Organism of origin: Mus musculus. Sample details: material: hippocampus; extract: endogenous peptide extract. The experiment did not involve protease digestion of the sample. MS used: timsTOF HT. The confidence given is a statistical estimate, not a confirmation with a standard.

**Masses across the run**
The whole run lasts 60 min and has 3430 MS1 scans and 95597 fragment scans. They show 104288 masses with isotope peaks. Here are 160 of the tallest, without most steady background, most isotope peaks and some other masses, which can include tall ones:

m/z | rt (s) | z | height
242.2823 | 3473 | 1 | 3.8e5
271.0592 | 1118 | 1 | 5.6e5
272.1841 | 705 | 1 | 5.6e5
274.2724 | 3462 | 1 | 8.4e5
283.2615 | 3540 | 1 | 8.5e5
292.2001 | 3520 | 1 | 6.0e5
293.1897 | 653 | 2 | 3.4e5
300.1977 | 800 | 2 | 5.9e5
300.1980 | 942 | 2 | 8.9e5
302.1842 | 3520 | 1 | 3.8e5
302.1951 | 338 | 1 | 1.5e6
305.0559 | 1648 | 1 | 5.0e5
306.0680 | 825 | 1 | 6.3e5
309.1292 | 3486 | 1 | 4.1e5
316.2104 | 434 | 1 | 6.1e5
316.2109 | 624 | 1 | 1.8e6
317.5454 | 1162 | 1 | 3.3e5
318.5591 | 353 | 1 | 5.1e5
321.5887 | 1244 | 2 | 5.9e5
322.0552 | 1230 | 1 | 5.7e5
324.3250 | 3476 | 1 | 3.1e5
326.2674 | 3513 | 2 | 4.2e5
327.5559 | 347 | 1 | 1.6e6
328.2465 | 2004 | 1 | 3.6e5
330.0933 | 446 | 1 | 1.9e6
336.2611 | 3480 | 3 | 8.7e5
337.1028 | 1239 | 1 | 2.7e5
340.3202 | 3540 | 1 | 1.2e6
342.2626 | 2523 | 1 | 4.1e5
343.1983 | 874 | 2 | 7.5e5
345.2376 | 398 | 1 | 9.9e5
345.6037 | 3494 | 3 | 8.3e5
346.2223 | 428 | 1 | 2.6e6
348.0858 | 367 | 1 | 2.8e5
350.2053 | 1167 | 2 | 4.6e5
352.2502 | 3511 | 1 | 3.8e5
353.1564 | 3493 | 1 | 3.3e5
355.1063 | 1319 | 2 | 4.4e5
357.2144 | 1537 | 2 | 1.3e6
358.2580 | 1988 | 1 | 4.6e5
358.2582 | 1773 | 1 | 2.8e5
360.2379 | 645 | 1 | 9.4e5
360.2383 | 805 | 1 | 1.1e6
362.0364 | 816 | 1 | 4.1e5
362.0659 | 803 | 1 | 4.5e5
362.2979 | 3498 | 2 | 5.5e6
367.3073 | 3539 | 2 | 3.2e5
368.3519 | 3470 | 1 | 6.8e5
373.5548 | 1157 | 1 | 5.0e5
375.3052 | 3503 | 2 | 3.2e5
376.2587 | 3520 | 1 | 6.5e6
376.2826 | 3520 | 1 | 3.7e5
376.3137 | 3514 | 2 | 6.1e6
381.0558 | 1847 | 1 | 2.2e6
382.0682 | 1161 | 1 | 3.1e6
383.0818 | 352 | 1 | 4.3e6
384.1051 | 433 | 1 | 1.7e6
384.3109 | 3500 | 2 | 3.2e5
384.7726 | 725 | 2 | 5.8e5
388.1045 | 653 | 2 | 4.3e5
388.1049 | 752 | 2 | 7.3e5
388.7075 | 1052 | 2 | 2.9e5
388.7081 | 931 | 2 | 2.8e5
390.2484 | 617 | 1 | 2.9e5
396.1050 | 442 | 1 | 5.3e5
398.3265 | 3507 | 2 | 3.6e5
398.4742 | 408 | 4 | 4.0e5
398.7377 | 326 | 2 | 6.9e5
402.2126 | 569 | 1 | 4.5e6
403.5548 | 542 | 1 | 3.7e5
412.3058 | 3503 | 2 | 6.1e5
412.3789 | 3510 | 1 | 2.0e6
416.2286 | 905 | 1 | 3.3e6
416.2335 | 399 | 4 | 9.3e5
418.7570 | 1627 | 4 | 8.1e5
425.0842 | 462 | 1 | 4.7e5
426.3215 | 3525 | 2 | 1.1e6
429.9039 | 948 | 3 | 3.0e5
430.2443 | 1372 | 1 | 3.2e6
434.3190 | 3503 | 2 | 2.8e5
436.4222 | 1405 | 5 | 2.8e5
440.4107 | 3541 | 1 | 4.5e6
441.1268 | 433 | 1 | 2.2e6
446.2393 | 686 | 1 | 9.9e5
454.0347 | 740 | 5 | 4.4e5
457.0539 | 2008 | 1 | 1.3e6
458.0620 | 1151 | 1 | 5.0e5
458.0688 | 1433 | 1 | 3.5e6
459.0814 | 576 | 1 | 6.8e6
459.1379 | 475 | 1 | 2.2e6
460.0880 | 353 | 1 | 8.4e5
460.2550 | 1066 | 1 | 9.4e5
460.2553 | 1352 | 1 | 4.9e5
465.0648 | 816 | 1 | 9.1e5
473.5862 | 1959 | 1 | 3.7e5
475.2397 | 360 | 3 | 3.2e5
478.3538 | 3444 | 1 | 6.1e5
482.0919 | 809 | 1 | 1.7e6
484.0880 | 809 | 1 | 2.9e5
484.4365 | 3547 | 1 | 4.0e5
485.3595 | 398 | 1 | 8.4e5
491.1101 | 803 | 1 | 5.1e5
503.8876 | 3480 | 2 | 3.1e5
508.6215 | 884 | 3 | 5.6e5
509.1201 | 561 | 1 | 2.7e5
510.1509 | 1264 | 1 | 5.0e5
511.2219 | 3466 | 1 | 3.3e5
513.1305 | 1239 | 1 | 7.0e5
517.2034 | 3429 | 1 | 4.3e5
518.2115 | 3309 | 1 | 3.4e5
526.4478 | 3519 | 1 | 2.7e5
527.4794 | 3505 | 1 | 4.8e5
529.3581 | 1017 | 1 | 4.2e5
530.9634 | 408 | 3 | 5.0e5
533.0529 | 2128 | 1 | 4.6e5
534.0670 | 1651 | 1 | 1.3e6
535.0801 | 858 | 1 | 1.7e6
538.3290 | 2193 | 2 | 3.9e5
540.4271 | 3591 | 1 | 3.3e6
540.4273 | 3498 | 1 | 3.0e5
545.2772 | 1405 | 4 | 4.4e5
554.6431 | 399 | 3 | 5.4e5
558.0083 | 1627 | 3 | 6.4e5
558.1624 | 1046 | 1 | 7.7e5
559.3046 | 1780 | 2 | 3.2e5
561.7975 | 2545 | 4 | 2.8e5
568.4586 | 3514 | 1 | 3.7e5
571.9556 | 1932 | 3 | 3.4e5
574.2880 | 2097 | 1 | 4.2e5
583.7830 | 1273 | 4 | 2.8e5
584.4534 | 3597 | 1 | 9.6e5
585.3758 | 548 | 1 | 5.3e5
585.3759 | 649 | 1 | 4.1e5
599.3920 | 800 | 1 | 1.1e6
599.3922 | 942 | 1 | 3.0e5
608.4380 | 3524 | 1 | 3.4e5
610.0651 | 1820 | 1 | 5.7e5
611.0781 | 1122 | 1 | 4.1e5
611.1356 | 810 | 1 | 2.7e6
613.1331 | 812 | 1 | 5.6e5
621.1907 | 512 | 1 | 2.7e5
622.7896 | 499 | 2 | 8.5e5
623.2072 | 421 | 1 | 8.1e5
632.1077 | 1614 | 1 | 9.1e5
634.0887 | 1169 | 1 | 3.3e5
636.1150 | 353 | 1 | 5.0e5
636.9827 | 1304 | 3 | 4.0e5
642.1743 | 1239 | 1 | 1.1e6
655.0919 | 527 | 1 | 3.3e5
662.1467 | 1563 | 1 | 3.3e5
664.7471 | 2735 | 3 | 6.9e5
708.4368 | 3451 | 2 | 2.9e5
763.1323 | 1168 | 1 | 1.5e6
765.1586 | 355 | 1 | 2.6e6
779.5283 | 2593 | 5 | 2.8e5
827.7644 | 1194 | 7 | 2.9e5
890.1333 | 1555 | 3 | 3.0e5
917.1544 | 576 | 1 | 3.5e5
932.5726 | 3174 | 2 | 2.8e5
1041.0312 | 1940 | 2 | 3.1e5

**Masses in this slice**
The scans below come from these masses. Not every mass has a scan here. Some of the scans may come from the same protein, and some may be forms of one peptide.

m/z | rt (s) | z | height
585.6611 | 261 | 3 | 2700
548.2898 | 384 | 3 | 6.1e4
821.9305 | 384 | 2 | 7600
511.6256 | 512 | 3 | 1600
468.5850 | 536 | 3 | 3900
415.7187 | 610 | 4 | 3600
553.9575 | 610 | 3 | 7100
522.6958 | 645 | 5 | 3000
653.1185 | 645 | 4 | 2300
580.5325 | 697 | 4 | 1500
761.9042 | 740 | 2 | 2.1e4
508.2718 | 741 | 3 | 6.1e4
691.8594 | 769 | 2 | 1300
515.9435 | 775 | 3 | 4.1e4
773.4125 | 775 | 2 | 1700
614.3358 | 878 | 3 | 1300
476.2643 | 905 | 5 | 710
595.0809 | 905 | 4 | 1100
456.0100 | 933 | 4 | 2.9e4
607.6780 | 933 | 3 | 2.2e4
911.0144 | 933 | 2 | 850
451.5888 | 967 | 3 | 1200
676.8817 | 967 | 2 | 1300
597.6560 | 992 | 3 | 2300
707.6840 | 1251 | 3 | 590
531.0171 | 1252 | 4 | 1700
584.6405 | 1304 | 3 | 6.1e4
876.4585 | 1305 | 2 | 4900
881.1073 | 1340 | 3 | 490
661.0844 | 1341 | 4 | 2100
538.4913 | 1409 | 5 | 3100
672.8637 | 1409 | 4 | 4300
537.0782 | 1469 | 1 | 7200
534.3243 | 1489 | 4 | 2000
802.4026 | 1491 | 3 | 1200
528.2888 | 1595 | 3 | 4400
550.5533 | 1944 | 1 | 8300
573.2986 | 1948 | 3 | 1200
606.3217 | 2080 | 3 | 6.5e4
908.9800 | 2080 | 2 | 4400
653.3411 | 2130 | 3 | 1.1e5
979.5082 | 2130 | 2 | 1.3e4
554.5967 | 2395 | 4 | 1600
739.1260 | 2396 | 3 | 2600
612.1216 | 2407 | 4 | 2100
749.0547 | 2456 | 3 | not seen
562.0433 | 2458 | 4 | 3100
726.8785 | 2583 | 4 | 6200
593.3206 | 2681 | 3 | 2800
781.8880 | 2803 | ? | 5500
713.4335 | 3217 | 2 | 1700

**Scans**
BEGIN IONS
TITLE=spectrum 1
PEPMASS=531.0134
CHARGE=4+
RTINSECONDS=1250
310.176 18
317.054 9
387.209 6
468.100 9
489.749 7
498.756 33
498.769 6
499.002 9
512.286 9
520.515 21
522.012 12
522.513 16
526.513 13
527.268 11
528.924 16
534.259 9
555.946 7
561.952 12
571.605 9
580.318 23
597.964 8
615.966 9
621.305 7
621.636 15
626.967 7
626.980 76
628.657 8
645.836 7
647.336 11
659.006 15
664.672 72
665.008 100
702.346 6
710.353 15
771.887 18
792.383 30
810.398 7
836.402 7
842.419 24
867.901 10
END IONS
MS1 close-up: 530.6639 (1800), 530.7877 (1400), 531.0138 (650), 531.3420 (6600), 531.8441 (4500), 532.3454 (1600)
Assignments:
310.176	y2 +YK
580.318	y9^2
387.209	y9^3
645.836	y10^2 +M
710.353	y11^2 +E
597.964	y14^3 +RSE
626.980	y15^3 +S
664.672	y16^3 +L
498.756	y16^4
702.346	b6
571.605	b14^3
526.513	precursor-H2O^4
499.002	y16^4+i
665.008	y16^3+i
Potential peptides:
* [Acetyl]-SLSRSEEMHRLTENVYK [0.90]
From: BAR/IMD domain-containing adapter protein 2 (Baiap2, Q8BKX1)

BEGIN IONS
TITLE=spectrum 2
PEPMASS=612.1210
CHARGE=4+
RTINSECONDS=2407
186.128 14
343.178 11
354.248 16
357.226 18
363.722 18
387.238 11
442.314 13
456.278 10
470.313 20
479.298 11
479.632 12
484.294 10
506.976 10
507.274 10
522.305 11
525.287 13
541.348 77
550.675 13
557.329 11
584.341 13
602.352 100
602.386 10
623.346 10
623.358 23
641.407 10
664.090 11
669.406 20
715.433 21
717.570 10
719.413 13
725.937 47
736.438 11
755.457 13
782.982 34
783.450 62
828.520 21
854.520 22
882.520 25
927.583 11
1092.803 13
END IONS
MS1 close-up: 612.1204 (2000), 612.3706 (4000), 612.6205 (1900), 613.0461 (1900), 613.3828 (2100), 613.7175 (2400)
Assignments:
602.352	y5
715.433	y6 +L
828.520	y7 +L
927.583	y8 +V
725.937	y13^2
484.294	y13^3
357.226	b3 +RVT
470.313	b4 +I
541.348	b5 +A
669.406	b6 +Q
783.450	b8 +GG
882.520	b9 +V
584.341	y5-H2O
442.314	a4
641.407	a6
755.457	a8
854.520	a9
354.248	internal PKK
Potential peptides:
* RVTIAQGGVLPNIQAVLLPKKTE [0.99]
From: Histone H2A type 1-B (H2ac4, C0HKE1) (or a close relative)

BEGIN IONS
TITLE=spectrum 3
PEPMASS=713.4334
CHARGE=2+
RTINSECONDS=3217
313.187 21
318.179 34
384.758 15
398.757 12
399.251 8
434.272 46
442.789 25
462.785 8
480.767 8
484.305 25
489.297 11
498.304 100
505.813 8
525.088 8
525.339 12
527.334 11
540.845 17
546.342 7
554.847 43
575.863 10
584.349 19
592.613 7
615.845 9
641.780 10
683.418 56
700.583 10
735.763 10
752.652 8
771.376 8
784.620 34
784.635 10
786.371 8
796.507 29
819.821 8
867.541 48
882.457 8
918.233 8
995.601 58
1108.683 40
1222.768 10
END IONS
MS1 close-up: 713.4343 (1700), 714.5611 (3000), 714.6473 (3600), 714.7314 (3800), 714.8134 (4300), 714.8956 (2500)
Assignments:
318.179	y2 +IW
527.334	b5
584.349	b6 +G
683.418	b7 +V
796.507	b8 +L
398.757	b8^2
867.541	b9 +A
434.272	b9^2
995.601	b10 +Q
498.304	b10^2
1108.683	b11 +L
554.847	b11^2
489.297	b10-H2O^2
546.342	b11-NH3^2
313.187	internal LAQ
Potential peptides:
* VSRALGVLAQLIW [0.99]
From: Citrate synthase, mitochondrial (Cs, Q9CZU6)

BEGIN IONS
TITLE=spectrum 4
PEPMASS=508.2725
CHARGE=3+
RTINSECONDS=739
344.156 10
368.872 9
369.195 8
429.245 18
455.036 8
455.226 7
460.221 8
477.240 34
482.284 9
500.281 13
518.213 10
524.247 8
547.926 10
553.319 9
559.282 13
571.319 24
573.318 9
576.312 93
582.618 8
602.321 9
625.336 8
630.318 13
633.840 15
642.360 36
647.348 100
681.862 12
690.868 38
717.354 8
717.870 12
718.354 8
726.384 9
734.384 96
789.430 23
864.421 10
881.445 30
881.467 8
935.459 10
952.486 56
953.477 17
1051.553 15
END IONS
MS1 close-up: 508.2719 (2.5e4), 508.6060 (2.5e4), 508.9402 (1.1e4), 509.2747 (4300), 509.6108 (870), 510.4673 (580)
Assignments:
477.240	y4
576.312	y5 +V
647.348	y6 +A
734.384	y7 +S
881.445	y8 +F
952.486	y9 +A
1051.553	y10 +V
633.840	y12^2 +SK
690.868	y13^2 +N
726.384	y14^2 +A
344.156	b4
571.319	b6 +KV
642.360	b7 +A
789.430	b8 +F
460.221	y4-NH3
559.282	y5-NH3
630.318	y6-NH3
717.354	y7-NH3
864.421	y8-NH3
935.459	y9-NH3
681.862	y13-H2O^2
717.870	y14-NH3^2
455.226	b5-NH3
553.319	b6-H2O
625.336	b7-NH3
429.245	internal NSKV
Potential peptides:
* AANSKVAFSAVRSTN [0.99]
From: Cerebellin-4 (Cbln4, Q8BME9)

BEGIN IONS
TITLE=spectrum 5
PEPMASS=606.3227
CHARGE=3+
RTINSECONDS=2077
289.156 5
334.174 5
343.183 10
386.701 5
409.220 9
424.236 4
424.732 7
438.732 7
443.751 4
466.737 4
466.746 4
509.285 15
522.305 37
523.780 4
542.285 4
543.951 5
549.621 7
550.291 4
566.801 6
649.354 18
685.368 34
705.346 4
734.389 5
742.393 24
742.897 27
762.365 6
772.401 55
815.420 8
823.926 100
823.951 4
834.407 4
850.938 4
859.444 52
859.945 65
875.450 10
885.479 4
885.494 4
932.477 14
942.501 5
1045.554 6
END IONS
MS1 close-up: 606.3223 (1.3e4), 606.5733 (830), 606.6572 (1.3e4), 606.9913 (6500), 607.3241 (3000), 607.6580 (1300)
Assignments:
409.220	y3 +RFS
522.305	y4 +I
685.368	y5 +Y
343.183	y5^2
772.401	y6 +S
386.701	y6^2
885.479	y7 +L
942.501	y8 +G
649.354	y11^2 +RQA
742.393	y12^2 +W
823.926	y13^2 +Y
549.621	y13^3
859.444	y14^2 +A
334.174	b3 +VAY
875.450	b7
932.477	b8 +G
466.737	b8^2
1045.554	b9 +L
566.801	b10^2 +S
815.420	y13-NH3^2
850.938	y14-NH3^2
542.285	internal WRQA
742.897	y12^2+i
859.945	y14^2+i
Potential peptides:
* VAYWRQAGLSYIRFS [0.99]
From: ATP synthase F(1) complex subunit epsilon, mitochondrial (Atp5f1e, P56382)

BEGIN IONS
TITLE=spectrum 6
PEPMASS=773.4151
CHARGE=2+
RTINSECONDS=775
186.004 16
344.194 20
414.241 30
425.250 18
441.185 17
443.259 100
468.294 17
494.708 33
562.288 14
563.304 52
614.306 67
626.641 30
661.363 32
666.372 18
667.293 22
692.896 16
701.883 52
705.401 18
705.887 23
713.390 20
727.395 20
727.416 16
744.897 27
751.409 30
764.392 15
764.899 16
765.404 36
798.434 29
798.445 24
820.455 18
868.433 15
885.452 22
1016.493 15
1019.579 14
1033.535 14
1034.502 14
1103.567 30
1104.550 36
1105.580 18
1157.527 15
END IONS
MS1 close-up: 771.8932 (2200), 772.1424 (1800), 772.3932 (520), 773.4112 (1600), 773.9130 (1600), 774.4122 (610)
Assignments:
614.306	y5
727.395	y6 +I
798.434	y7 +A
885.452	y8 +S
1103.567	y10 +AF
744.897	y14^2
344.194	b4
443.259	b5 +V
661.363	b7 +AF
868.433	y8-NH3
425.250	b5-H2O
764.392	precursor-H2O^2
764.899	precursor-NH3^2
Potential peptides:
* GSAKVAFSAIRSTNH [0.99]
From: Cerebellin-1 (Cbln1, Q9R171)

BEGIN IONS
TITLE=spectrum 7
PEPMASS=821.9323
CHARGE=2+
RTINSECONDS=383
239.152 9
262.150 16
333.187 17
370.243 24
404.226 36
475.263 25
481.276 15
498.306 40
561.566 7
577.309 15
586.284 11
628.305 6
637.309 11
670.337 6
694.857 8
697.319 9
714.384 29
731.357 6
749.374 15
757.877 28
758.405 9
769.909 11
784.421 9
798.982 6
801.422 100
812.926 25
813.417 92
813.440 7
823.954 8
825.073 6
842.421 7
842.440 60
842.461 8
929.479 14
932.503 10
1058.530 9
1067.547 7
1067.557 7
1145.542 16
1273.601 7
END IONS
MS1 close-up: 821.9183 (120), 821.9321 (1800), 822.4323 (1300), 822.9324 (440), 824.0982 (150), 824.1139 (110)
Assignments:
262.150	y2 +RS
333.187	y3 +A
404.226	y4 +A
475.263	y5 +A
801.422	y8 +PQT
929.479	y9 +Q
1058.530	y10 +E
1145.542	y11 +S
1273.601	y12 +Q
637.309	y12^2
757.877	y14^2 +QL
370.243	b3 +KQL
498.306	b4 +Q
714.384	b6 +SE
842.440	b7 +Q
1067.547	b9 +PQ
628.305	y12-H2O^2
749.374	y14-NH3^2
239.152	b2-H2O
481.276	b4-NH3
812.926	precursor-H2O^2
813.417	precursor-NH3^2
Potential peptides:
* KQLQSEQPQTAAARS [0.99]
From: V-type proton ATPase subunit H (Atp6v1h, Q8BVE3)

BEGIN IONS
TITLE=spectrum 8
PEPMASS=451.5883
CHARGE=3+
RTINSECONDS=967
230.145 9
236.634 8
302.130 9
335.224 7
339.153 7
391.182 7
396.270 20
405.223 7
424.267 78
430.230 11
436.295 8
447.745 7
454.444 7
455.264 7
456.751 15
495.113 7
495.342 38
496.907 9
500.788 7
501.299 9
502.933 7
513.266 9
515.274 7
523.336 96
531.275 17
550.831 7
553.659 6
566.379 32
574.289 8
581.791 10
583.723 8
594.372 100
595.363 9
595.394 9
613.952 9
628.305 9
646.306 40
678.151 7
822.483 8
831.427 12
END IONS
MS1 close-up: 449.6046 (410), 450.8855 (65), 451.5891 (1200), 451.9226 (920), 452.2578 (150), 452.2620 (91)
Assignments:
430.230	y4
531.275	y5 +T
646.306	y6 +D
424.267	b4
523.336	b5 +V
594.372	b6 +A
822.483	b8 +LD
513.266	y5-H2O
396.270	a4
495.342	a5
566.379	a6
Potential peptides:
* RPVAVALDTKGPE [0.99]
From: Pyruvate kinase PKM (Pkm, P52480)

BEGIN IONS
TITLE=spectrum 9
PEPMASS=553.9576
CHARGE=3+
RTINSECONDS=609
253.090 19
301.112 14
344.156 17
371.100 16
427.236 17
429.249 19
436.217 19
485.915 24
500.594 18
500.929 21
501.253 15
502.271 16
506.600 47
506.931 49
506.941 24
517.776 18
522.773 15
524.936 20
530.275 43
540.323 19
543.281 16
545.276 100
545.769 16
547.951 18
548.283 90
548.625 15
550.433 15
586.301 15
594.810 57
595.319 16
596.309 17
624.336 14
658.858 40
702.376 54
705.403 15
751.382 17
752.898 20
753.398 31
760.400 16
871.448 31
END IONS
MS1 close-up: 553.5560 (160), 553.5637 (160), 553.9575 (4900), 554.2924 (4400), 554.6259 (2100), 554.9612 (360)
Compared with scan 4, the neutral mass is about 137.06 Da heavier. Recurring here: scan 4's b4. Moved by the same mass, divided by the ion's charge: scan 4's y7 to 871.448 (y8 here), y12^2 to 702.376 (y13^2 here).
Assignments:
871.448	y8
545.276	y10^2 +AF
594.810	y11^2 +V
658.858	y12^2 +K
702.376	y13^2 +S
506.600	y14^3 +N
530.275	y15^3 +A
344.156	b4
752.898	b15^2
253.090	y2-NH3
586.301	y11-NH3^2
547.951	precursor-H2O^3
548.283	precursor-NH3^3
429.249	internal NSKV
506.931	y14^3+i
753.398	b15^2+i
Potential peptides:
* AANSKVAFSAVRSTNH [0.90]
From: Cerebellin-4 (Cbln4, Q8BME9)

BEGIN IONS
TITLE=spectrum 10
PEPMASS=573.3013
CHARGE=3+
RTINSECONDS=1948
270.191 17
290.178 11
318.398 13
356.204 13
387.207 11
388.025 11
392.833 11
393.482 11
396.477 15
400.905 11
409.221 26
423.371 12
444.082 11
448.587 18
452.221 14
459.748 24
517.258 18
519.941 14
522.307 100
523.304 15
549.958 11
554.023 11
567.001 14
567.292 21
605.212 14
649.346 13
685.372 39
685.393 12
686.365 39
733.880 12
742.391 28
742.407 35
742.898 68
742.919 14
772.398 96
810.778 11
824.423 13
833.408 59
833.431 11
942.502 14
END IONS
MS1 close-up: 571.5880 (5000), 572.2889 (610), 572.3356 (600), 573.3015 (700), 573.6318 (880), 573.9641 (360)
Compared with scan 5, this peptide measures about 99.06 Da lighter. The peaks in common include scan 5's y3, y4, y5, y6, y8, y11^2 and y12^2. Shifted by that mass, divided by the ion's charge: that scan's b8 to 833.408 (b7 here), b10^2 to 517.258 (b9^2 here).
Assignments:
409.221	y3 +RFS
522.307	y4 +I
685.372	y5 +Y
772.398	y6 +S
942.502	y8 +GL
649.346	y11^2 +RQA
742.391	y12^2 +W
833.408	b7
517.258	b9^2 +LS
733.880	y12-NH3^2
567.292	precursor-H2O^3
270.191	internal IR
356.204	internal RQA
Potential peptides:
* AYWRQAGLSYIRFS [0.99]
From: ATP synthase F(1) complex subunit epsilon, mitochondrial (Atp5f1e, P56382)

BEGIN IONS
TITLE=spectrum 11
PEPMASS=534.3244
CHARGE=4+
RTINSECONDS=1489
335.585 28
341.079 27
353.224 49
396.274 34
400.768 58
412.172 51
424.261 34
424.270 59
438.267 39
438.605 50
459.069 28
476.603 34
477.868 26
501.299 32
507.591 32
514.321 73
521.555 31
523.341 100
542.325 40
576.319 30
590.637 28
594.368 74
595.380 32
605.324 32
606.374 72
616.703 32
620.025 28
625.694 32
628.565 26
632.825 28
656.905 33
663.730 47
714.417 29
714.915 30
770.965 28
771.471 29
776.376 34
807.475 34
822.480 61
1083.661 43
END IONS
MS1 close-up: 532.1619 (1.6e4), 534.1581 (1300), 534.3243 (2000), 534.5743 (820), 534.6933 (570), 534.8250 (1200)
Against scan 8, the neutral mass is about 781.53 Da heavier. The peaks in common include scan 8's b4, b5, b6 and b8.
Assignments:
400.768	y7^2
1083.661	y10 +GPE
542.325	y10^2
606.374	y11^2 +K
656.905	y12^2 +T
438.267	y12^3
714.417	y13^2 +D
476.603	y13^3
770.965	y14^2 +L
353.224	b3 +RPV
424.270	b4 +A
523.341	b5 +V
594.368	b6 +A
822.480	b8 +LD
625.694	b18^3
514.321	y5-NH3
438.605	y12^3+i
714.915	y13^2+i
771.471	y14^2+i
Potential peptides:
* RPVAVALDTKGPEIRTGLIK [0.99]
From: Pyruvate kinase PKM (Pkm, P52480)

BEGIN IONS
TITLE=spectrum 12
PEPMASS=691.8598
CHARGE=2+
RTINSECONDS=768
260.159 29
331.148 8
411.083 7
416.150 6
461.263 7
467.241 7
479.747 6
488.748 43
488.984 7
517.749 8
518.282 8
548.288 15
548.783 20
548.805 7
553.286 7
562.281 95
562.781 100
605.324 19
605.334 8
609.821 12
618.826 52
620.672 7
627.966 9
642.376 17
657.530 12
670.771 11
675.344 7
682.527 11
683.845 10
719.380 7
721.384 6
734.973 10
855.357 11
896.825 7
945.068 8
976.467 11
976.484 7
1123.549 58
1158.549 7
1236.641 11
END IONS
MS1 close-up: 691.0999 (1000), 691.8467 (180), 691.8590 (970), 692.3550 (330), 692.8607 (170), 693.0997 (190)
Assignments:
260.159	y2 +IQ
976.484	b10
488.748	b10^2
1123.549	b11 +F
562.281	b11^2
1236.641	b12 +I
618.826	b12^2
479.747	b10-H2O^2
609.821	b12-H2O^2
562.781	b11^2+i
Potential peptides:
* PKPHSEAGTAFIQ [0.90]
From: Pyruvate kinase PKM (Pkm, P52480)

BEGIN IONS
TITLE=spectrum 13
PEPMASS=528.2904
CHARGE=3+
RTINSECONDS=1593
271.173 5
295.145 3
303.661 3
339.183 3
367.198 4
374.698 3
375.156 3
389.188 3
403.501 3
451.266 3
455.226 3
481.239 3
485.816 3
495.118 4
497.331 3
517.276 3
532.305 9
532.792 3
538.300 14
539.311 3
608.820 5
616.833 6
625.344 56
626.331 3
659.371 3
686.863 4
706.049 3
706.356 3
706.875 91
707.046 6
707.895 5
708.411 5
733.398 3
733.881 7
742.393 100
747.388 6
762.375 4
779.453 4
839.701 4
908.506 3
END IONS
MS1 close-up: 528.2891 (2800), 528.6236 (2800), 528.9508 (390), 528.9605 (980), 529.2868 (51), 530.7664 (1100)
Relative to scan 5, this peptide measures about 234.10 Da lighter. Shifted by that mass, divided by the ion's charge: scan 5's y5 to 451.266 (y3 here), y6 to 538.300 (y4 here), y8 to 708.411 (y6 here), y11^2 to 532.305 (y9^2 here), y12^2 to 625.344 (y10^2 here).
Assignments:
451.266	y3 +YIR
538.300	y4 +S
708.411	y6 +GL
532.305	y9^2 +RQA
625.344	y10^2 +W
706.875	y11^2 +Y
742.393	y12^2 +A
271.173	y2-NH3
616.833	y10-NH3^2
733.398	y12-H2O^2
733.881	y12-NH3^2
Potential peptides:
* VAYWRQAGLSYIR [0.99]
From: ATP synthase F(1) complex subunit epsilon, mitochondrial (Atp5f1e, P56382)

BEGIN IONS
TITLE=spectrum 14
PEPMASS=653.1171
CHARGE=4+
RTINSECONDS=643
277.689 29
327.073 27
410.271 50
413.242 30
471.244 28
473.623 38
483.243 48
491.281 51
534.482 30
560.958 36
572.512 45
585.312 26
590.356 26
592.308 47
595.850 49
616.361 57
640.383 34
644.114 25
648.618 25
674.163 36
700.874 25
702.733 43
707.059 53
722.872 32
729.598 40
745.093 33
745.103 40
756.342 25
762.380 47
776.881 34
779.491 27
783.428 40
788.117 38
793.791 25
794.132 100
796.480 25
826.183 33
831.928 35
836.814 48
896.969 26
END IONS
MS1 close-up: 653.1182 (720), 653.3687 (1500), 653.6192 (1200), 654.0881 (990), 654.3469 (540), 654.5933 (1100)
Assignments:
491.281	y4
590.356	y5 +V
640.383	y18^3
793.791	y22^3
836.814	y23^3 +E
762.380	b7
896.969	b17^2
707.059	b20^3 +VKV
831.928	b16-NH3^2
648.618	precursor-H2O^4
Potential peptides:
* TEFKANAEKTSGSSIKIVKVSKKE [0.90]
From: ATP synthase F(1) complex subunit epsilon, mitochondrial (Atp5f1e, P56382)

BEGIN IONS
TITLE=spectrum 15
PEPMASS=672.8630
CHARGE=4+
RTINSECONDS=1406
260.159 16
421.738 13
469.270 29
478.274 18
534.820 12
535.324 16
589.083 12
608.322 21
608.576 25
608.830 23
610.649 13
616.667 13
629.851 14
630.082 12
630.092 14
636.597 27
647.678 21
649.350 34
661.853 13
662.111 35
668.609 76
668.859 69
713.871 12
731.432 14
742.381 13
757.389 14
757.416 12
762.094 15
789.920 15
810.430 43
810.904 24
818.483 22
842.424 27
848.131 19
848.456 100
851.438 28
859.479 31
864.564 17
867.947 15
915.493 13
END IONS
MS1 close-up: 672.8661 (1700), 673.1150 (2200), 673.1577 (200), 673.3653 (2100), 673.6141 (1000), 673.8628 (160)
Assignments:
260.159	y2 +LQ
731.432	y6
859.479	y7 +Q
810.904	y14^2
818.483	b7
478.274	b8^2 +H
534.820	b9^2 +L
649.350	b11^2 +ND
713.871	b12^2 +E
757.389	b13^2 +S
851.438	b15^2 +TS
915.493	b16^2 +K
610.649	b16^3
810.430	b21^3
848.131	b22^3 +L
421.738	y7-NH3^2
469.270	b8-H2O^2
842.424	b15-H2O^2
668.609	precursor-NH3^4
535.324	b9^2+i
668.859	precursor-NH3^4+i
Potential peptides:
* ALRFTTKHLNDESTSKQIRAMLQ [0.99]
From: CYFIP-related Rac1 interactor A (Cyria, Q8BHZ0)

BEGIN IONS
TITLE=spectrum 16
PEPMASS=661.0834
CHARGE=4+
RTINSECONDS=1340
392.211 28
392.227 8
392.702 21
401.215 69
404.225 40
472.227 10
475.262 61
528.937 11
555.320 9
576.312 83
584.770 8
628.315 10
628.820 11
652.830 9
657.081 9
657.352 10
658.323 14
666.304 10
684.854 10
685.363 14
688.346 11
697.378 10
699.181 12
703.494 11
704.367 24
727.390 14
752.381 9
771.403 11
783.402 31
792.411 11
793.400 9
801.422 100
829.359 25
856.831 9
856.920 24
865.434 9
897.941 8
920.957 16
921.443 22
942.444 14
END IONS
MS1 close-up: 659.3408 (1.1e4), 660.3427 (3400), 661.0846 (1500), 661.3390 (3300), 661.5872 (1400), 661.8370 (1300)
Against scan 7, the neutral mass is about 998.45 Da heavier. Shared peaks include scan 7's y4, y5 and y8.
Assignments:
404.225	y4
475.262	y5 +A
576.312	y6 +T
704.367	y7 +Q
801.422	y8 +P
401.215	y8^2
666.304	b5
829.359	b6 +Y
942.444	b7 +L
628.315	b10^2 +GKQ
684.854	b11^2 +L
792.411	b13^2 +QS
856.920	b14^2 +E
920.957	b15^2 +Q
783.402	y8-H2O
392.211	y8-H2O^2
392.702	y8-NH3^2
628.820	b10^2+i
Potential peptides:
* VHNWEYLGKQLQSEQPQTAAARS [0.99]
From: V-type proton ATPase subunit H (Atp6v1h, Q8BVE3)

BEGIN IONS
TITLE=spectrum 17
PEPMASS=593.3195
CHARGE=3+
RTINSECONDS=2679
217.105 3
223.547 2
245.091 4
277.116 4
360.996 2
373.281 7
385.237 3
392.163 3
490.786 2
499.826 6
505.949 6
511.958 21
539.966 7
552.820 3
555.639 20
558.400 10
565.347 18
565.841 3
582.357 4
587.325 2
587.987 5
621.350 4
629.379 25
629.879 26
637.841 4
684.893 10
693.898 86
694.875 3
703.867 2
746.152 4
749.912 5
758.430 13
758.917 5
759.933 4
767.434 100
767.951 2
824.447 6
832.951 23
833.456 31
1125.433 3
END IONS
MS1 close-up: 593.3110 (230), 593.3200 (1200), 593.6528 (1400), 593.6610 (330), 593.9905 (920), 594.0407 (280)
Assignments:
373.281	y3 +LLK
558.400	y5 +GK
499.826	y9^2
565.347	y10^2 +M
629.379	y11^2 +Q
693.898	y12^2 +E
767.434	y13^2 +F
511.958	y13^3
832.951	y14^2 +M
555.639	y14^3
245.091	b2 +[Acetyl]-AM
392.163	b3 +F
684.893	y12-H2O^2
758.430	y13-H2O^2
758.917	y13-NH3^2
824.447	y14-NH3^2
587.325	precursor-H2O^3
277.116	internal FE
629.879	y11^2+i
833.456	y14^2+i
Potential peptides:
* [Acetyl]-AMFEQMRANVGKLLK [0.99]
From: Eukaryotic translation initiation factor 3 subunit K (Eif3k, Q9DBZ5)

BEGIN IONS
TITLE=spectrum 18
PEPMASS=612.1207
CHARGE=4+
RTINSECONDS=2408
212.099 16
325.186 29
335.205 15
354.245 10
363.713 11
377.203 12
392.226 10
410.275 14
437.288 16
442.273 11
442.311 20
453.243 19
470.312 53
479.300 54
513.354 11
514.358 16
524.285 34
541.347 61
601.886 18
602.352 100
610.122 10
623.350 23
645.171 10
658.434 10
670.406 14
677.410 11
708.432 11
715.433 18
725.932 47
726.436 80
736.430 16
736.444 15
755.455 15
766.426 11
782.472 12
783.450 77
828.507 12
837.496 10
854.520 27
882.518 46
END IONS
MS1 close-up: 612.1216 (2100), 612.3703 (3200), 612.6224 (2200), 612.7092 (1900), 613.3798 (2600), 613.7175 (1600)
The same precursor as scan 2 and at about the same time. The peaks in common include scan 2's b4, b5, b8, b9, y5, y6, y7 and y13^2.
Assignments:
377.203	y3 +KTE
602.352	y5 +PK
715.433	y6 +L
828.507	y7 +L
677.410	y12^2
725.932	y13^2 +P
782.472	y14^2 +L
470.312	b4
541.347	b5 +A
335.205	b6^2 +Q
726.436	b7 +G
363.713	b7^2
783.450	b8 +G
392.226	b8^2
882.518	b9 +V
766.426	b8-NH3
442.311	a4
513.354	a5
755.455	a8
854.520	a9
325.186	internal LPN
453.243	internal PNIQ
524.285	internal PNIQA
623.350	internal PNIQAV
Potential peptides:
* RVTIAQGGVLPNIQAVLLPKKTE [0.99]
From: Histone H2A type 1-B (H2ac4, C0HKE1) (or a close relative)

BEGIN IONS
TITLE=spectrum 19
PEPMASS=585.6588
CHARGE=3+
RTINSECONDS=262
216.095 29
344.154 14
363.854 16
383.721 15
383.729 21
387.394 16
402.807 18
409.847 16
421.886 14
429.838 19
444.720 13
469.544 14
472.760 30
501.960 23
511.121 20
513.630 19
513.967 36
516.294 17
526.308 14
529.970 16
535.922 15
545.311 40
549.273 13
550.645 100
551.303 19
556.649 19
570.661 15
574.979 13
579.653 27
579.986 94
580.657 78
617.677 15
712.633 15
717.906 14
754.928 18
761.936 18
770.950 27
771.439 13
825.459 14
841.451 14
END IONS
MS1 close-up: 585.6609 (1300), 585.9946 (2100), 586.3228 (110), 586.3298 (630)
Assignments:
513.967	y13^3
556.649	y14^3 +Q
216.095	b2 +SQ
717.906	b12^2
825.459	b14^2 +SQ
472.760	y9-NH3^2
761.936	y13-NH3^2
579.653	precursor-H2O^3
579.986	precursor-NH3^3
344.154	internal AGSQ
Potential peptides:
* SQFRKFQKKKAGSQS [0.60]
* something unlisted [0.40]
From: Calmodulin regulator protein PCP4 (Pcp4, P63054), if the peptide is right

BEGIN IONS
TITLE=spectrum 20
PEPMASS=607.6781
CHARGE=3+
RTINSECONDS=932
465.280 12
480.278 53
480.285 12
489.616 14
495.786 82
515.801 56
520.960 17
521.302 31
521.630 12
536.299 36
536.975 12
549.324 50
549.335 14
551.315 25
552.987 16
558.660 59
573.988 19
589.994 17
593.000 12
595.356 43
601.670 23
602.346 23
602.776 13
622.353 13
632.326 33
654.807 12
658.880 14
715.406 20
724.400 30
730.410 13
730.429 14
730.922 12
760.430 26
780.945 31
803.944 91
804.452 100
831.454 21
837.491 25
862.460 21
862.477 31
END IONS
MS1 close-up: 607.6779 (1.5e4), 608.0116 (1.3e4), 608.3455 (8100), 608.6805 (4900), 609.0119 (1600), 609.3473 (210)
Assignments:
862.477	y8
495.786	y9^2 +K
595.356	y11^2 +AK
760.430	y14^2 +KSD
803.944	y15^2 +S
536.299	y15^3
632.326	b6
831.454	b8 +AK
480.278	b9^2 +K
515.801	b10^2 +A
551.315	b11^2 +A
658.880	b13^2 +SK
724.400	b14^2 +M
780.945	b15^2 +L
837.491	b16^2 +L
715.406	b14-H2O^2
601.670	precursor-H2O^3
804.452	y15^2+i
Potential peptides:
* TLSKSDAKKAASKMLLE [0.99]
From: Chitinase domain-containing protein 1 (Chid1, Q922Q9)

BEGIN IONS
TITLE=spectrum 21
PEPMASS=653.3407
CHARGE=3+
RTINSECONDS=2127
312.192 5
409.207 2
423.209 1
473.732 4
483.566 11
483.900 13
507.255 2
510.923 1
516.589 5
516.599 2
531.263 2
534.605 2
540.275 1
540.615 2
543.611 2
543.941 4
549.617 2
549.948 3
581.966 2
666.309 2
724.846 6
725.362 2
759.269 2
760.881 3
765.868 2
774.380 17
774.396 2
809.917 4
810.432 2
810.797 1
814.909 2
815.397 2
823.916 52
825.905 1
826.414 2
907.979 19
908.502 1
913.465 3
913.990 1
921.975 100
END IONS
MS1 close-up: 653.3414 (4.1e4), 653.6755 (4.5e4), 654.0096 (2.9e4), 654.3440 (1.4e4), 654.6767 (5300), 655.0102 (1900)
Assignments:
312.192	y3 +PVP
423.209	b8^2
473.732	b9^2 +T
724.846	b13^2
774.380	b14^2 +V
823.916	b15^2 +V
921.975	b17^2 +PV
765.868	b14-NH3^2
814.909	b15-H2O^2
815.397	b15-NH3^2
913.465	b17-NH3^2
Potential peptides:
* GWRPGSGFTNTMRVVPVP [0.90]
From: Pyruvate kinase PKM (Pkm, P52480)

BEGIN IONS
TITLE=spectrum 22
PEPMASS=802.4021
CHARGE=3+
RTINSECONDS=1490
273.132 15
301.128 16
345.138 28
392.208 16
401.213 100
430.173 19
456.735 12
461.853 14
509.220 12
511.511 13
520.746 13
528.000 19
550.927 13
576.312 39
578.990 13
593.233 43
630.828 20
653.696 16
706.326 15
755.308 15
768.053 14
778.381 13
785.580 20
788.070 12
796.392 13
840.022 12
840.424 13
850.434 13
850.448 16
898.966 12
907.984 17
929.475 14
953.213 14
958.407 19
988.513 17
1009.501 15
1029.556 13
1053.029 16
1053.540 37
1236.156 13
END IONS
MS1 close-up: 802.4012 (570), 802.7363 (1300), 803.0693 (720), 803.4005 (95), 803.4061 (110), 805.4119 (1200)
Compared with scan 16, the neutral mass is about 236.12 Da lighter. Shared peaks include that scan's y6 and y8^2. Shifted by that mass: scan 16's b5 to 430.173 (b3 here), b6 to 593.233 (b4 here), b7 to 706.326 (b5 here).
Assignments:
576.312	y6
401.213	y8^2 +PQ
929.475	y9 +Q
850.434	y16^2
988.513	y18^2 +YL
1053.029	y19^2 +E
301.128	b2 +NW
430.173	b3 +E
593.233	b4 +Y
706.326	b5 +L
630.828	b10^2
392.208	y8-H2O^2
456.735	y9-NH3^2
273.132	a2
796.392	precursor-H2O^3
345.138	internal QSE
1053.540	y19^2+i
Potential peptides:
* NWEYLGKQLQSEQPQTAAARS [0.90]
From: V-type proton ATPase subunit H (Atp6v1h, Q8BVE3)

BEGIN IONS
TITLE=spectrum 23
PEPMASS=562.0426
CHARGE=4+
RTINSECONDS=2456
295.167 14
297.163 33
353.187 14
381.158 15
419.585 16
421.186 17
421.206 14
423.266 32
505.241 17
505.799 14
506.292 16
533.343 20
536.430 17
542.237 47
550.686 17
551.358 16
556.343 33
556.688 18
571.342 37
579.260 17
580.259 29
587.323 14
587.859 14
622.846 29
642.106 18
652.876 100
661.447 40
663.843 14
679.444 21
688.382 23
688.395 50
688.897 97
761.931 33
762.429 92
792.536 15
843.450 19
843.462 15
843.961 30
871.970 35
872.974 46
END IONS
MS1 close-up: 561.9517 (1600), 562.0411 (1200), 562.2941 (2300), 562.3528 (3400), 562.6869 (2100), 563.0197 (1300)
Assignments:
295.167	y2 +YI
423.266	y3 +K
551.358	y4 +K
679.444	y5 +K
792.536	y6 +L
571.342	y8^2 +WY
652.876	y9^2 +Y
688.395	y10^2 +A
761.931	y11^2 +F
843.462	y12^2 +Y
871.970	y13^2 +G
533.343	y4-H2O
542.237	b7-H2O
421.186	internal AYW
843.961	y12^2+i
Potential peptides:
* GSLGGMGYFAYWYLKKKYI [0.99]
From: Ganglioside-induced differentiation-associated protein 1-like 1 (Gdap1l1, Q8VE33)

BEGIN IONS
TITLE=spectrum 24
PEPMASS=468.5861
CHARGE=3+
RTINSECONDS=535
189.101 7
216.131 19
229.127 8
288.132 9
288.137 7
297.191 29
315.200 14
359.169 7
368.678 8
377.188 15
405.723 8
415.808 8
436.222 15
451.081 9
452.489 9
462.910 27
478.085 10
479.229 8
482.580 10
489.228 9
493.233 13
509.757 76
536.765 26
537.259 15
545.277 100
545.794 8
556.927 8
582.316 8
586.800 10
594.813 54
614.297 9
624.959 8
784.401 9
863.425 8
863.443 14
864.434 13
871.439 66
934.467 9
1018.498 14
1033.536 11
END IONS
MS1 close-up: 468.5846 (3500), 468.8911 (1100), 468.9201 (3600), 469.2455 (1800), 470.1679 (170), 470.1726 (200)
Relative to scan 9, the neutral mass is about 256.11 Da lighter. Shared peaks include scan 9's y8, y10^2 and y11^2.
Assignments:
614.297	y5
784.401	y7 +AV
871.439	y8 +S
436.222	y8^2
1018.498	y9 +F
509.757	y9^2
545.277	y10^2 +A
594.813	y11^2 +V
216.131	b2 +SK
315.200	b3 +V
536.765	y10-NH3^2
297.191	b3-H2O
462.910	precursor-NH3^3
Potential peptides:
* SKVAFSAVRSTNH [0.99]
From: Cerebellin-4 (Cbln4, Q8BME9)

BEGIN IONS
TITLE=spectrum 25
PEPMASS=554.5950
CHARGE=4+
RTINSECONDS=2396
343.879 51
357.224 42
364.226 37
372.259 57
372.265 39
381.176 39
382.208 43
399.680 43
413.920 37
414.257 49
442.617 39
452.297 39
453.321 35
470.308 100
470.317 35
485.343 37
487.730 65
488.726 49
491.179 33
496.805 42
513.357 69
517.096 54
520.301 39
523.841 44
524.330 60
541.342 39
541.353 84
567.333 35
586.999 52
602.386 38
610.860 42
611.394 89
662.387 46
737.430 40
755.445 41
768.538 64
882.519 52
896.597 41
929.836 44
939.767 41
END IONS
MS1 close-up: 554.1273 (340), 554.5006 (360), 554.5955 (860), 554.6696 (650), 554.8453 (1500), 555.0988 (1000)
Against scan 18, the neutral mass is about 230.10 Da lighter. Shared peaks include that scan's b4, b5 and b9. Shifted by that mass: scan 18's y5 to 372.259 (y3 here).
Assignments:
372.259	y3 +PKK
485.343	y4 +L
768.538	y7 +AVL
896.597	y8 +Q
357.224	b3 +RVT
470.308	b4 +I
541.342	b5 +A
882.519	b9
602.386	y11-NH3^2
452.297	b4-H2O
524.330	b5-NH3
Potential peptides:
* RVTIAQGGVLPNIQAVLLPKK [0.90]
From: Histone H2A type 1-B (H2ac4, C0HKE1) (or a close relative)

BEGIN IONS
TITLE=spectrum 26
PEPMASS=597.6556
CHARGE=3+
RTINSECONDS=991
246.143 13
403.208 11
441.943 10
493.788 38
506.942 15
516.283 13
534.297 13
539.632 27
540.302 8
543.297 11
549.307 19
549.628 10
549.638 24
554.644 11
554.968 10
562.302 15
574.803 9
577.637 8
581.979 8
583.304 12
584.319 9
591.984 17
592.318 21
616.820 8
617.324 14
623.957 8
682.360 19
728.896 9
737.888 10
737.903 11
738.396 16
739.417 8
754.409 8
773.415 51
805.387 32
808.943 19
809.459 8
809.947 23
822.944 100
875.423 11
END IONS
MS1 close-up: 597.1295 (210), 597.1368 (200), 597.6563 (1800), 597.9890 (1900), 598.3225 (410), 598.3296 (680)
Assignments:
246.143	y2 +VQ
493.788	y9^2
554.644	y14^3
562.302	b4
805.387	b6 +QD
616.820	b10^2
737.888	b12^2 +NK
773.415	b13^2 +A
822.944	b14^2 +V
728.896	b12-H2O^2
591.984	precursor-NH3^3
592.318	precursor-NH3^3+i
Potential peptides:
* [Acetyl]-SRIYQDSALRNKAVQ [0.90]
From: Arpin (Arpin, Q9D0A3)

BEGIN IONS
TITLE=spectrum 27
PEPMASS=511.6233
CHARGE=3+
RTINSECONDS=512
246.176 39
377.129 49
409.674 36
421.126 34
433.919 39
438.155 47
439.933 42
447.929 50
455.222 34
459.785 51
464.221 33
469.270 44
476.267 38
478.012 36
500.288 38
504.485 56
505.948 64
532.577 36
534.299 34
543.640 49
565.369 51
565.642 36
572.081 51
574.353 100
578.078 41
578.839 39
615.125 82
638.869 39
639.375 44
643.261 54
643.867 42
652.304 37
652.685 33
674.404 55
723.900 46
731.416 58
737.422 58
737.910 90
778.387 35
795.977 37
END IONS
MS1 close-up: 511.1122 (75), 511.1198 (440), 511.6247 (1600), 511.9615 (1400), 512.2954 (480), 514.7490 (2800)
Assignments:
459.785	y9^2
574.353	y11^2 +KT
638.869	y12^2 +E
674.404	y13^2 +A
731.416	y14^2 +N
505.948	precursor-NH3^3
639.375	y12^2+i
Potential peptides:
* ANAEKTSGSSIKIVK [0.90]
From: ATP synthase F(1) complex subunit epsilon, mitochondrial (Atp5f1e, P56382)

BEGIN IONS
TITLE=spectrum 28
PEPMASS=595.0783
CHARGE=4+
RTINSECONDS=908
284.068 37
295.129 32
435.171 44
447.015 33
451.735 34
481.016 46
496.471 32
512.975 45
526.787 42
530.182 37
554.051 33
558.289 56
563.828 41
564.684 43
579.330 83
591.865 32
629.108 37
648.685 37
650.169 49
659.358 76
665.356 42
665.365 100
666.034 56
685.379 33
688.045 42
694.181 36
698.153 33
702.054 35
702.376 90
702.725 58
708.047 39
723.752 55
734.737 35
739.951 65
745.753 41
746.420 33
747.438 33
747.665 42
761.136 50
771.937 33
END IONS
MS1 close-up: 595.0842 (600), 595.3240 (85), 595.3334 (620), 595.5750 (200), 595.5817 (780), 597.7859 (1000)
Assignments:
739.951	y13^2
579.330	y15^3 +EQ
665.365	y17^3 +EE
708.047	y18^3 +Q
745.753	y19^3 +L
Potential peptides:
* AALQEEEQASKQINPKRPRAL [0.90]
From: Kinesin-like protein KIF2A (Kif2a, P28740)

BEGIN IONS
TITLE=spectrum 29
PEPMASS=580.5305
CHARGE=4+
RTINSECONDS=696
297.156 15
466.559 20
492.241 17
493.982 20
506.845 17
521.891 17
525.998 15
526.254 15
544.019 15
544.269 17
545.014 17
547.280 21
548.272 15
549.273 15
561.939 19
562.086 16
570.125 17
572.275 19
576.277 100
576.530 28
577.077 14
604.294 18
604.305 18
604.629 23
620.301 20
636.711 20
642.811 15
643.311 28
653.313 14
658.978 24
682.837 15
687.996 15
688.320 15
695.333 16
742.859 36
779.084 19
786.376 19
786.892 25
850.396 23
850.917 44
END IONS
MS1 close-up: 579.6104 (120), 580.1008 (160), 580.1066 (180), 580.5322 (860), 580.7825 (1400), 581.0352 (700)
Assignments:
547.280	y5
642.811	y12^2
466.559	y13^3 +L
742.859	y14^2 +S
786.376	y15^2 +S
850.396	y16^2 +Q
658.978	y18^3 +FQ
687.996	y19^3 +S
548.272	y20^4 +K
492.241	b4
620.301	b5 +Q
576.277	precursor-NH3^4
576.530	precursor-NH3^4+i
Potential peptides:
* [Acetyl]-SKSFQQSSLGRDSQGHGRDLS [0.90]
From: Matrin-3 (Matr3, Q8K310)

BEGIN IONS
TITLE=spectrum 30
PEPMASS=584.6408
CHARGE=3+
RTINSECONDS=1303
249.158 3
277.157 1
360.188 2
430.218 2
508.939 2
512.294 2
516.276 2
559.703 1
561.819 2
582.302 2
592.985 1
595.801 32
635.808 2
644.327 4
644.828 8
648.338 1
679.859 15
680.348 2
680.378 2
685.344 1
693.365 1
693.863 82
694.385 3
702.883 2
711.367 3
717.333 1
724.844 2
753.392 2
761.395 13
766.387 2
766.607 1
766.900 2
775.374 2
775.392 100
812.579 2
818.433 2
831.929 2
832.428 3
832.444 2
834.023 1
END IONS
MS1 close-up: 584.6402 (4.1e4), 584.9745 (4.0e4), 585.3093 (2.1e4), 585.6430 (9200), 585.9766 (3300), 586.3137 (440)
Assignments:
818.433	y9
595.801	b12^2
644.327	b13^2 +P
693.863	b14^2 +V
775.392	b15^2 +Y
831.929	b16^2 +L
635.808	b13-NH3^2
685.344	b14-NH3^2
766.387	b15-H2O^2
249.158	internal YL-CO
277.157	internal YL
832.428	b16^2+i
Potential peptides:
* KGNYSERVGAGAPVYLA [0.90]
From: Histone H2A type 1-B (H2ac4, C0HKE1) (or a close relative)

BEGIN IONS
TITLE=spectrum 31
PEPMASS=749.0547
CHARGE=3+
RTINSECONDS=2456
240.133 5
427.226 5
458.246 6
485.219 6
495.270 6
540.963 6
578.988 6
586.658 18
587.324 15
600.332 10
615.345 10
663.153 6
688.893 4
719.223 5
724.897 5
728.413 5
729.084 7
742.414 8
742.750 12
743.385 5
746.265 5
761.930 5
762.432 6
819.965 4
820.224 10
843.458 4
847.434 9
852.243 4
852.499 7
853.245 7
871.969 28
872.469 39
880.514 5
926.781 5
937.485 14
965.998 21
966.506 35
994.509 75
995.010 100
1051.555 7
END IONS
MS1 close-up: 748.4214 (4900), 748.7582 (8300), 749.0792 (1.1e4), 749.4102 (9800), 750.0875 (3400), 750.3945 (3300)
The same neutral mass as scan 23, at another charge and at about the same time. The peaks in common include that scan's y11^2, y12^2 and y13^2.
Assignments:
761.930	y11^2
843.458	y12^2 +Y
871.969	y13^2 +G
937.485	y14^2 +M
965.998	y15^2 +G
994.509	y16^2 +G
240.133	b3-H2O
485.219	b6-H2O
743.385	precursor-NH3^3
762.432	y11^2+i
872.469	y13^2+i
966.506	y15^2+i
995.010	y16^2+i
Potential peptides:
* GSLGGMGYFAYWYLKKKYI [0.90]
From: Ganglioside-induced differentiation-associated protein 1-like 1 (Gdap1l1, Q8VE33)

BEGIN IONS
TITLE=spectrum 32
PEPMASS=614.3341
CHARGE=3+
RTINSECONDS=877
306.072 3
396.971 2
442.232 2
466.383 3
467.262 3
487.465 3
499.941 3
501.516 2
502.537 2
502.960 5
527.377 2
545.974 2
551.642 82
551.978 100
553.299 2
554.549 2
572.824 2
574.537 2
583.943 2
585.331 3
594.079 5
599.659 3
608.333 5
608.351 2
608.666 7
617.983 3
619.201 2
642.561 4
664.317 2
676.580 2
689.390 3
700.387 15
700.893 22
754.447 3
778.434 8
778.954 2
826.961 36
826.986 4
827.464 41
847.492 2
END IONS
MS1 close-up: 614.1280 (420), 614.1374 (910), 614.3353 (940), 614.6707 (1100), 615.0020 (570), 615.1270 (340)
Assignments:
700.387	y11^2
778.434	y13^2 +GV
826.961	y14^2 +P
551.642	y14^3
442.232	b5
608.333	precursor-H2O^3
608.666	precursor-NH3^3
551.978	y14^3+i
700.893	y11^2+i
827.464	y14^2+i
Potential peptides:
* STPGVPYRVLEHTKKE [0.60]
* something unlisted [0.40]
From: NIPA-like protein 3 (Nipal3, Q8BGN5), if the peptide is right

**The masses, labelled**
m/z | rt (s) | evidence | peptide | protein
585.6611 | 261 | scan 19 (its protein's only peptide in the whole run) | SQFRKFQKKKAGSQS (uncertain) | Pcp4, if the peptide is right (rests on one peptide)
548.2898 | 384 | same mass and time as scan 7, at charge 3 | KQLQSEQPQTAAARS | Atp6v1h
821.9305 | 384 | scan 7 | KQLQSEQPQTAAARS | Atp6v1h
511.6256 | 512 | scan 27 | ANAEKTSGSSIKIVK | Atp5f1e
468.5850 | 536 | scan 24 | SKVAFSAVRSTNH | Cbln4
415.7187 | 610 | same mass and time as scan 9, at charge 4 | AANSKVAFSAVRSTNH | Cbln4
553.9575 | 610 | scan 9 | AANSKVAFSAVRSTNH | Cbln4
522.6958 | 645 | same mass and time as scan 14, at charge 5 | TEFKANAEKTSGSSIKIVKVSKKE | Atp5f1e
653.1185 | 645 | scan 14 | TEFKANAEKTSGSSIKIVKVSKKE | Atp5f1e
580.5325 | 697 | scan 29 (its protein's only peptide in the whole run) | [Acetyl]-SKSFQQSSLGRDSQGHGRDLS | Matr3 (rests on one peptide)
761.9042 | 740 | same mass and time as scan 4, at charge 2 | AANSKVAFSAVRSTN | Cbln4
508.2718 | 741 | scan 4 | AANSKVAFSAVRSTN | Cbln4
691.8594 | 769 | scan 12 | PKPHSEAGTAFIQ | Pkm
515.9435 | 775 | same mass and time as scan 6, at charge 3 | GSAKVAFSAIRSTNH | Cbln1
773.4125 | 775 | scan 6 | GSAKVAFSAIRSTNH | Cbln1
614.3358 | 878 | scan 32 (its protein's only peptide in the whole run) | STPGVPYRVLEHTKKE (uncertain) | Nipal3, if the peptide is right (rests on one peptide)
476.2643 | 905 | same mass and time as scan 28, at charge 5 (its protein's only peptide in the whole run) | AALQEEEQASKQINPKRPRAL | Kif2a (rests on one peptide)
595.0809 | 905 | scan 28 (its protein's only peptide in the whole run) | AALQEEEQASKQINPKRPRAL | Kif2a (rests on one peptide)
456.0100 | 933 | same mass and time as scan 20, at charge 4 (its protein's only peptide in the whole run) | TLSKSDAKKAASKMLLE | Chid1 (rests on one peptide)
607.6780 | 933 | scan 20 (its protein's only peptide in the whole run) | TLSKSDAKKAASKMLLE | Chid1 (rests on one peptide)
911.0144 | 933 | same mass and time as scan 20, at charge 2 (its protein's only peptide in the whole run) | TLSKSDAKKAASKMLLE | Chid1 (rests on one peptide)
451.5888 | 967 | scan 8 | RPVAVALDTKGPE | Pkm
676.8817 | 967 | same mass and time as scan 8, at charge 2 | RPVAVALDTKGPE | Pkm
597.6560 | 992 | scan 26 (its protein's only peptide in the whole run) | [Acetyl]-SRIYQDSALRNKAVQ | Arpin (rests on one peptide)
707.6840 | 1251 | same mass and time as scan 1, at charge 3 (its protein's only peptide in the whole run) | [Acetyl]-SLSRSEEMHRLTENVYK | Baiap2 (rests on one peptide)
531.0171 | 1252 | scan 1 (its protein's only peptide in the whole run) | [Acetyl]-SLSRSEEMHRLTENVYK | Baiap2 (rests on one peptide)
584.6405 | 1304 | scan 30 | KGNYSERVGAGAPVYLA | H2ac4 (or a close relative)
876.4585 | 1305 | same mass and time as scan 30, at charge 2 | KGNYSERVGAGAPVYLA | H2ac4 (or a close relative)
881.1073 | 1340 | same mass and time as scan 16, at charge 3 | VHNWEYLGKQLQSEQPQTAAARS | Atp6v1h
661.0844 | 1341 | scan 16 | VHNWEYLGKQLQSEQPQTAAARS | Atp6v1h
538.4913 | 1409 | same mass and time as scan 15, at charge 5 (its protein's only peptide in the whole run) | ALRFTTKHLNDESTSKQIRAMLQ | Cyria (rests on one peptide)
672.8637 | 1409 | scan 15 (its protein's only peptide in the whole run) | ALRFTTKHLNDESTSKQIRAMLQ | Cyria (rests on one peptide)
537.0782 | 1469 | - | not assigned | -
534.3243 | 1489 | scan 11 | RPVAVALDTKGPEIRTGLIK | Pkm
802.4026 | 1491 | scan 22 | NWEYLGKQLQSEQPQTAAARS | Atp6v1h
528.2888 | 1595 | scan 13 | VAYWRQAGLSYIR | Atp5f1e
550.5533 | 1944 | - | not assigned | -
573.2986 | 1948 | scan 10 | AYWRQAGLSYIRFS | Atp5f1e
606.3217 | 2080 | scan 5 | VAYWRQAGLSYIRFS | Atp5f1e
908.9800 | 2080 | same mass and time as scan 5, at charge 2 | VAYWRQAGLSYIRFS | Atp5f1e
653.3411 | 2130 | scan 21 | GWRPGSGFTNTMRVVPVP | Pkm
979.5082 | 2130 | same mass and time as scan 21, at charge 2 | GWRPGSGFTNTMRVVPVP | Pkm
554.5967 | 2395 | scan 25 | RVTIAQGGVLPNIQAVLLPKK | H2ac4 (or a close relative)
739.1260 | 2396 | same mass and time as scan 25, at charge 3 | RVTIAQGGVLPNIQAVLLPKK | H2ac4 (or a close relative)
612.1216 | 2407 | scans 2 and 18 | RVTIAQGGVLPNIQAVLLPKKTE | H2ac4 (or a close relative)
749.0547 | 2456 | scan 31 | GSLGGMGYFAYWYLKKKYI | Gdap1l1
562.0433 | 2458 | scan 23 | GSLGGMGYFAYWYLKKKYI | Gdap1l1
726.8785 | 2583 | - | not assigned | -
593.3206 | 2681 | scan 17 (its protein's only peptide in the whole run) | [Acetyl]-AMFEQMRANVGKLLK | Eif3k (rests on one peptide)
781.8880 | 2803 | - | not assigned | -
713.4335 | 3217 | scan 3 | VSRALGVLAQLIW | Cs

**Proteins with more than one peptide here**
- Scans 2, 18, 25 and 30: 3 peptides of Histone H2A type 1-B (H2ac4, C0HKE1). These scans cover residues 37-53 and 100-122 of its 130 residues. Each could also come from a close relative.
- Scans 4, 9 and 24: 3 peptides of Cerebellin-4 (Cbln4, Q8BME9). These scans cover residues 63-78 of its 198 residues.
- Scans 5, 10, 13, 14 and 27: 5 peptides of ATP synthase F(1) complex subunit epsilon, mitochondrial (Atp5f1e, P56382). These scans cover residues 2-16 and 29-52 of its 52 residues.
- Scans 7, 16 and 22: 3 peptides of V-type proton ATPase subunit H (Atp6v1h, Q8BVE3). These scans cover residues 461-483 of its 483 residues.
- Scans 8, 11, 12 and 21: 4 peptides of Pyruvate kinase PKM (Pkm, P52480). These scans cover residues 2-14, 106-125 and 514-531 of its 531 residues.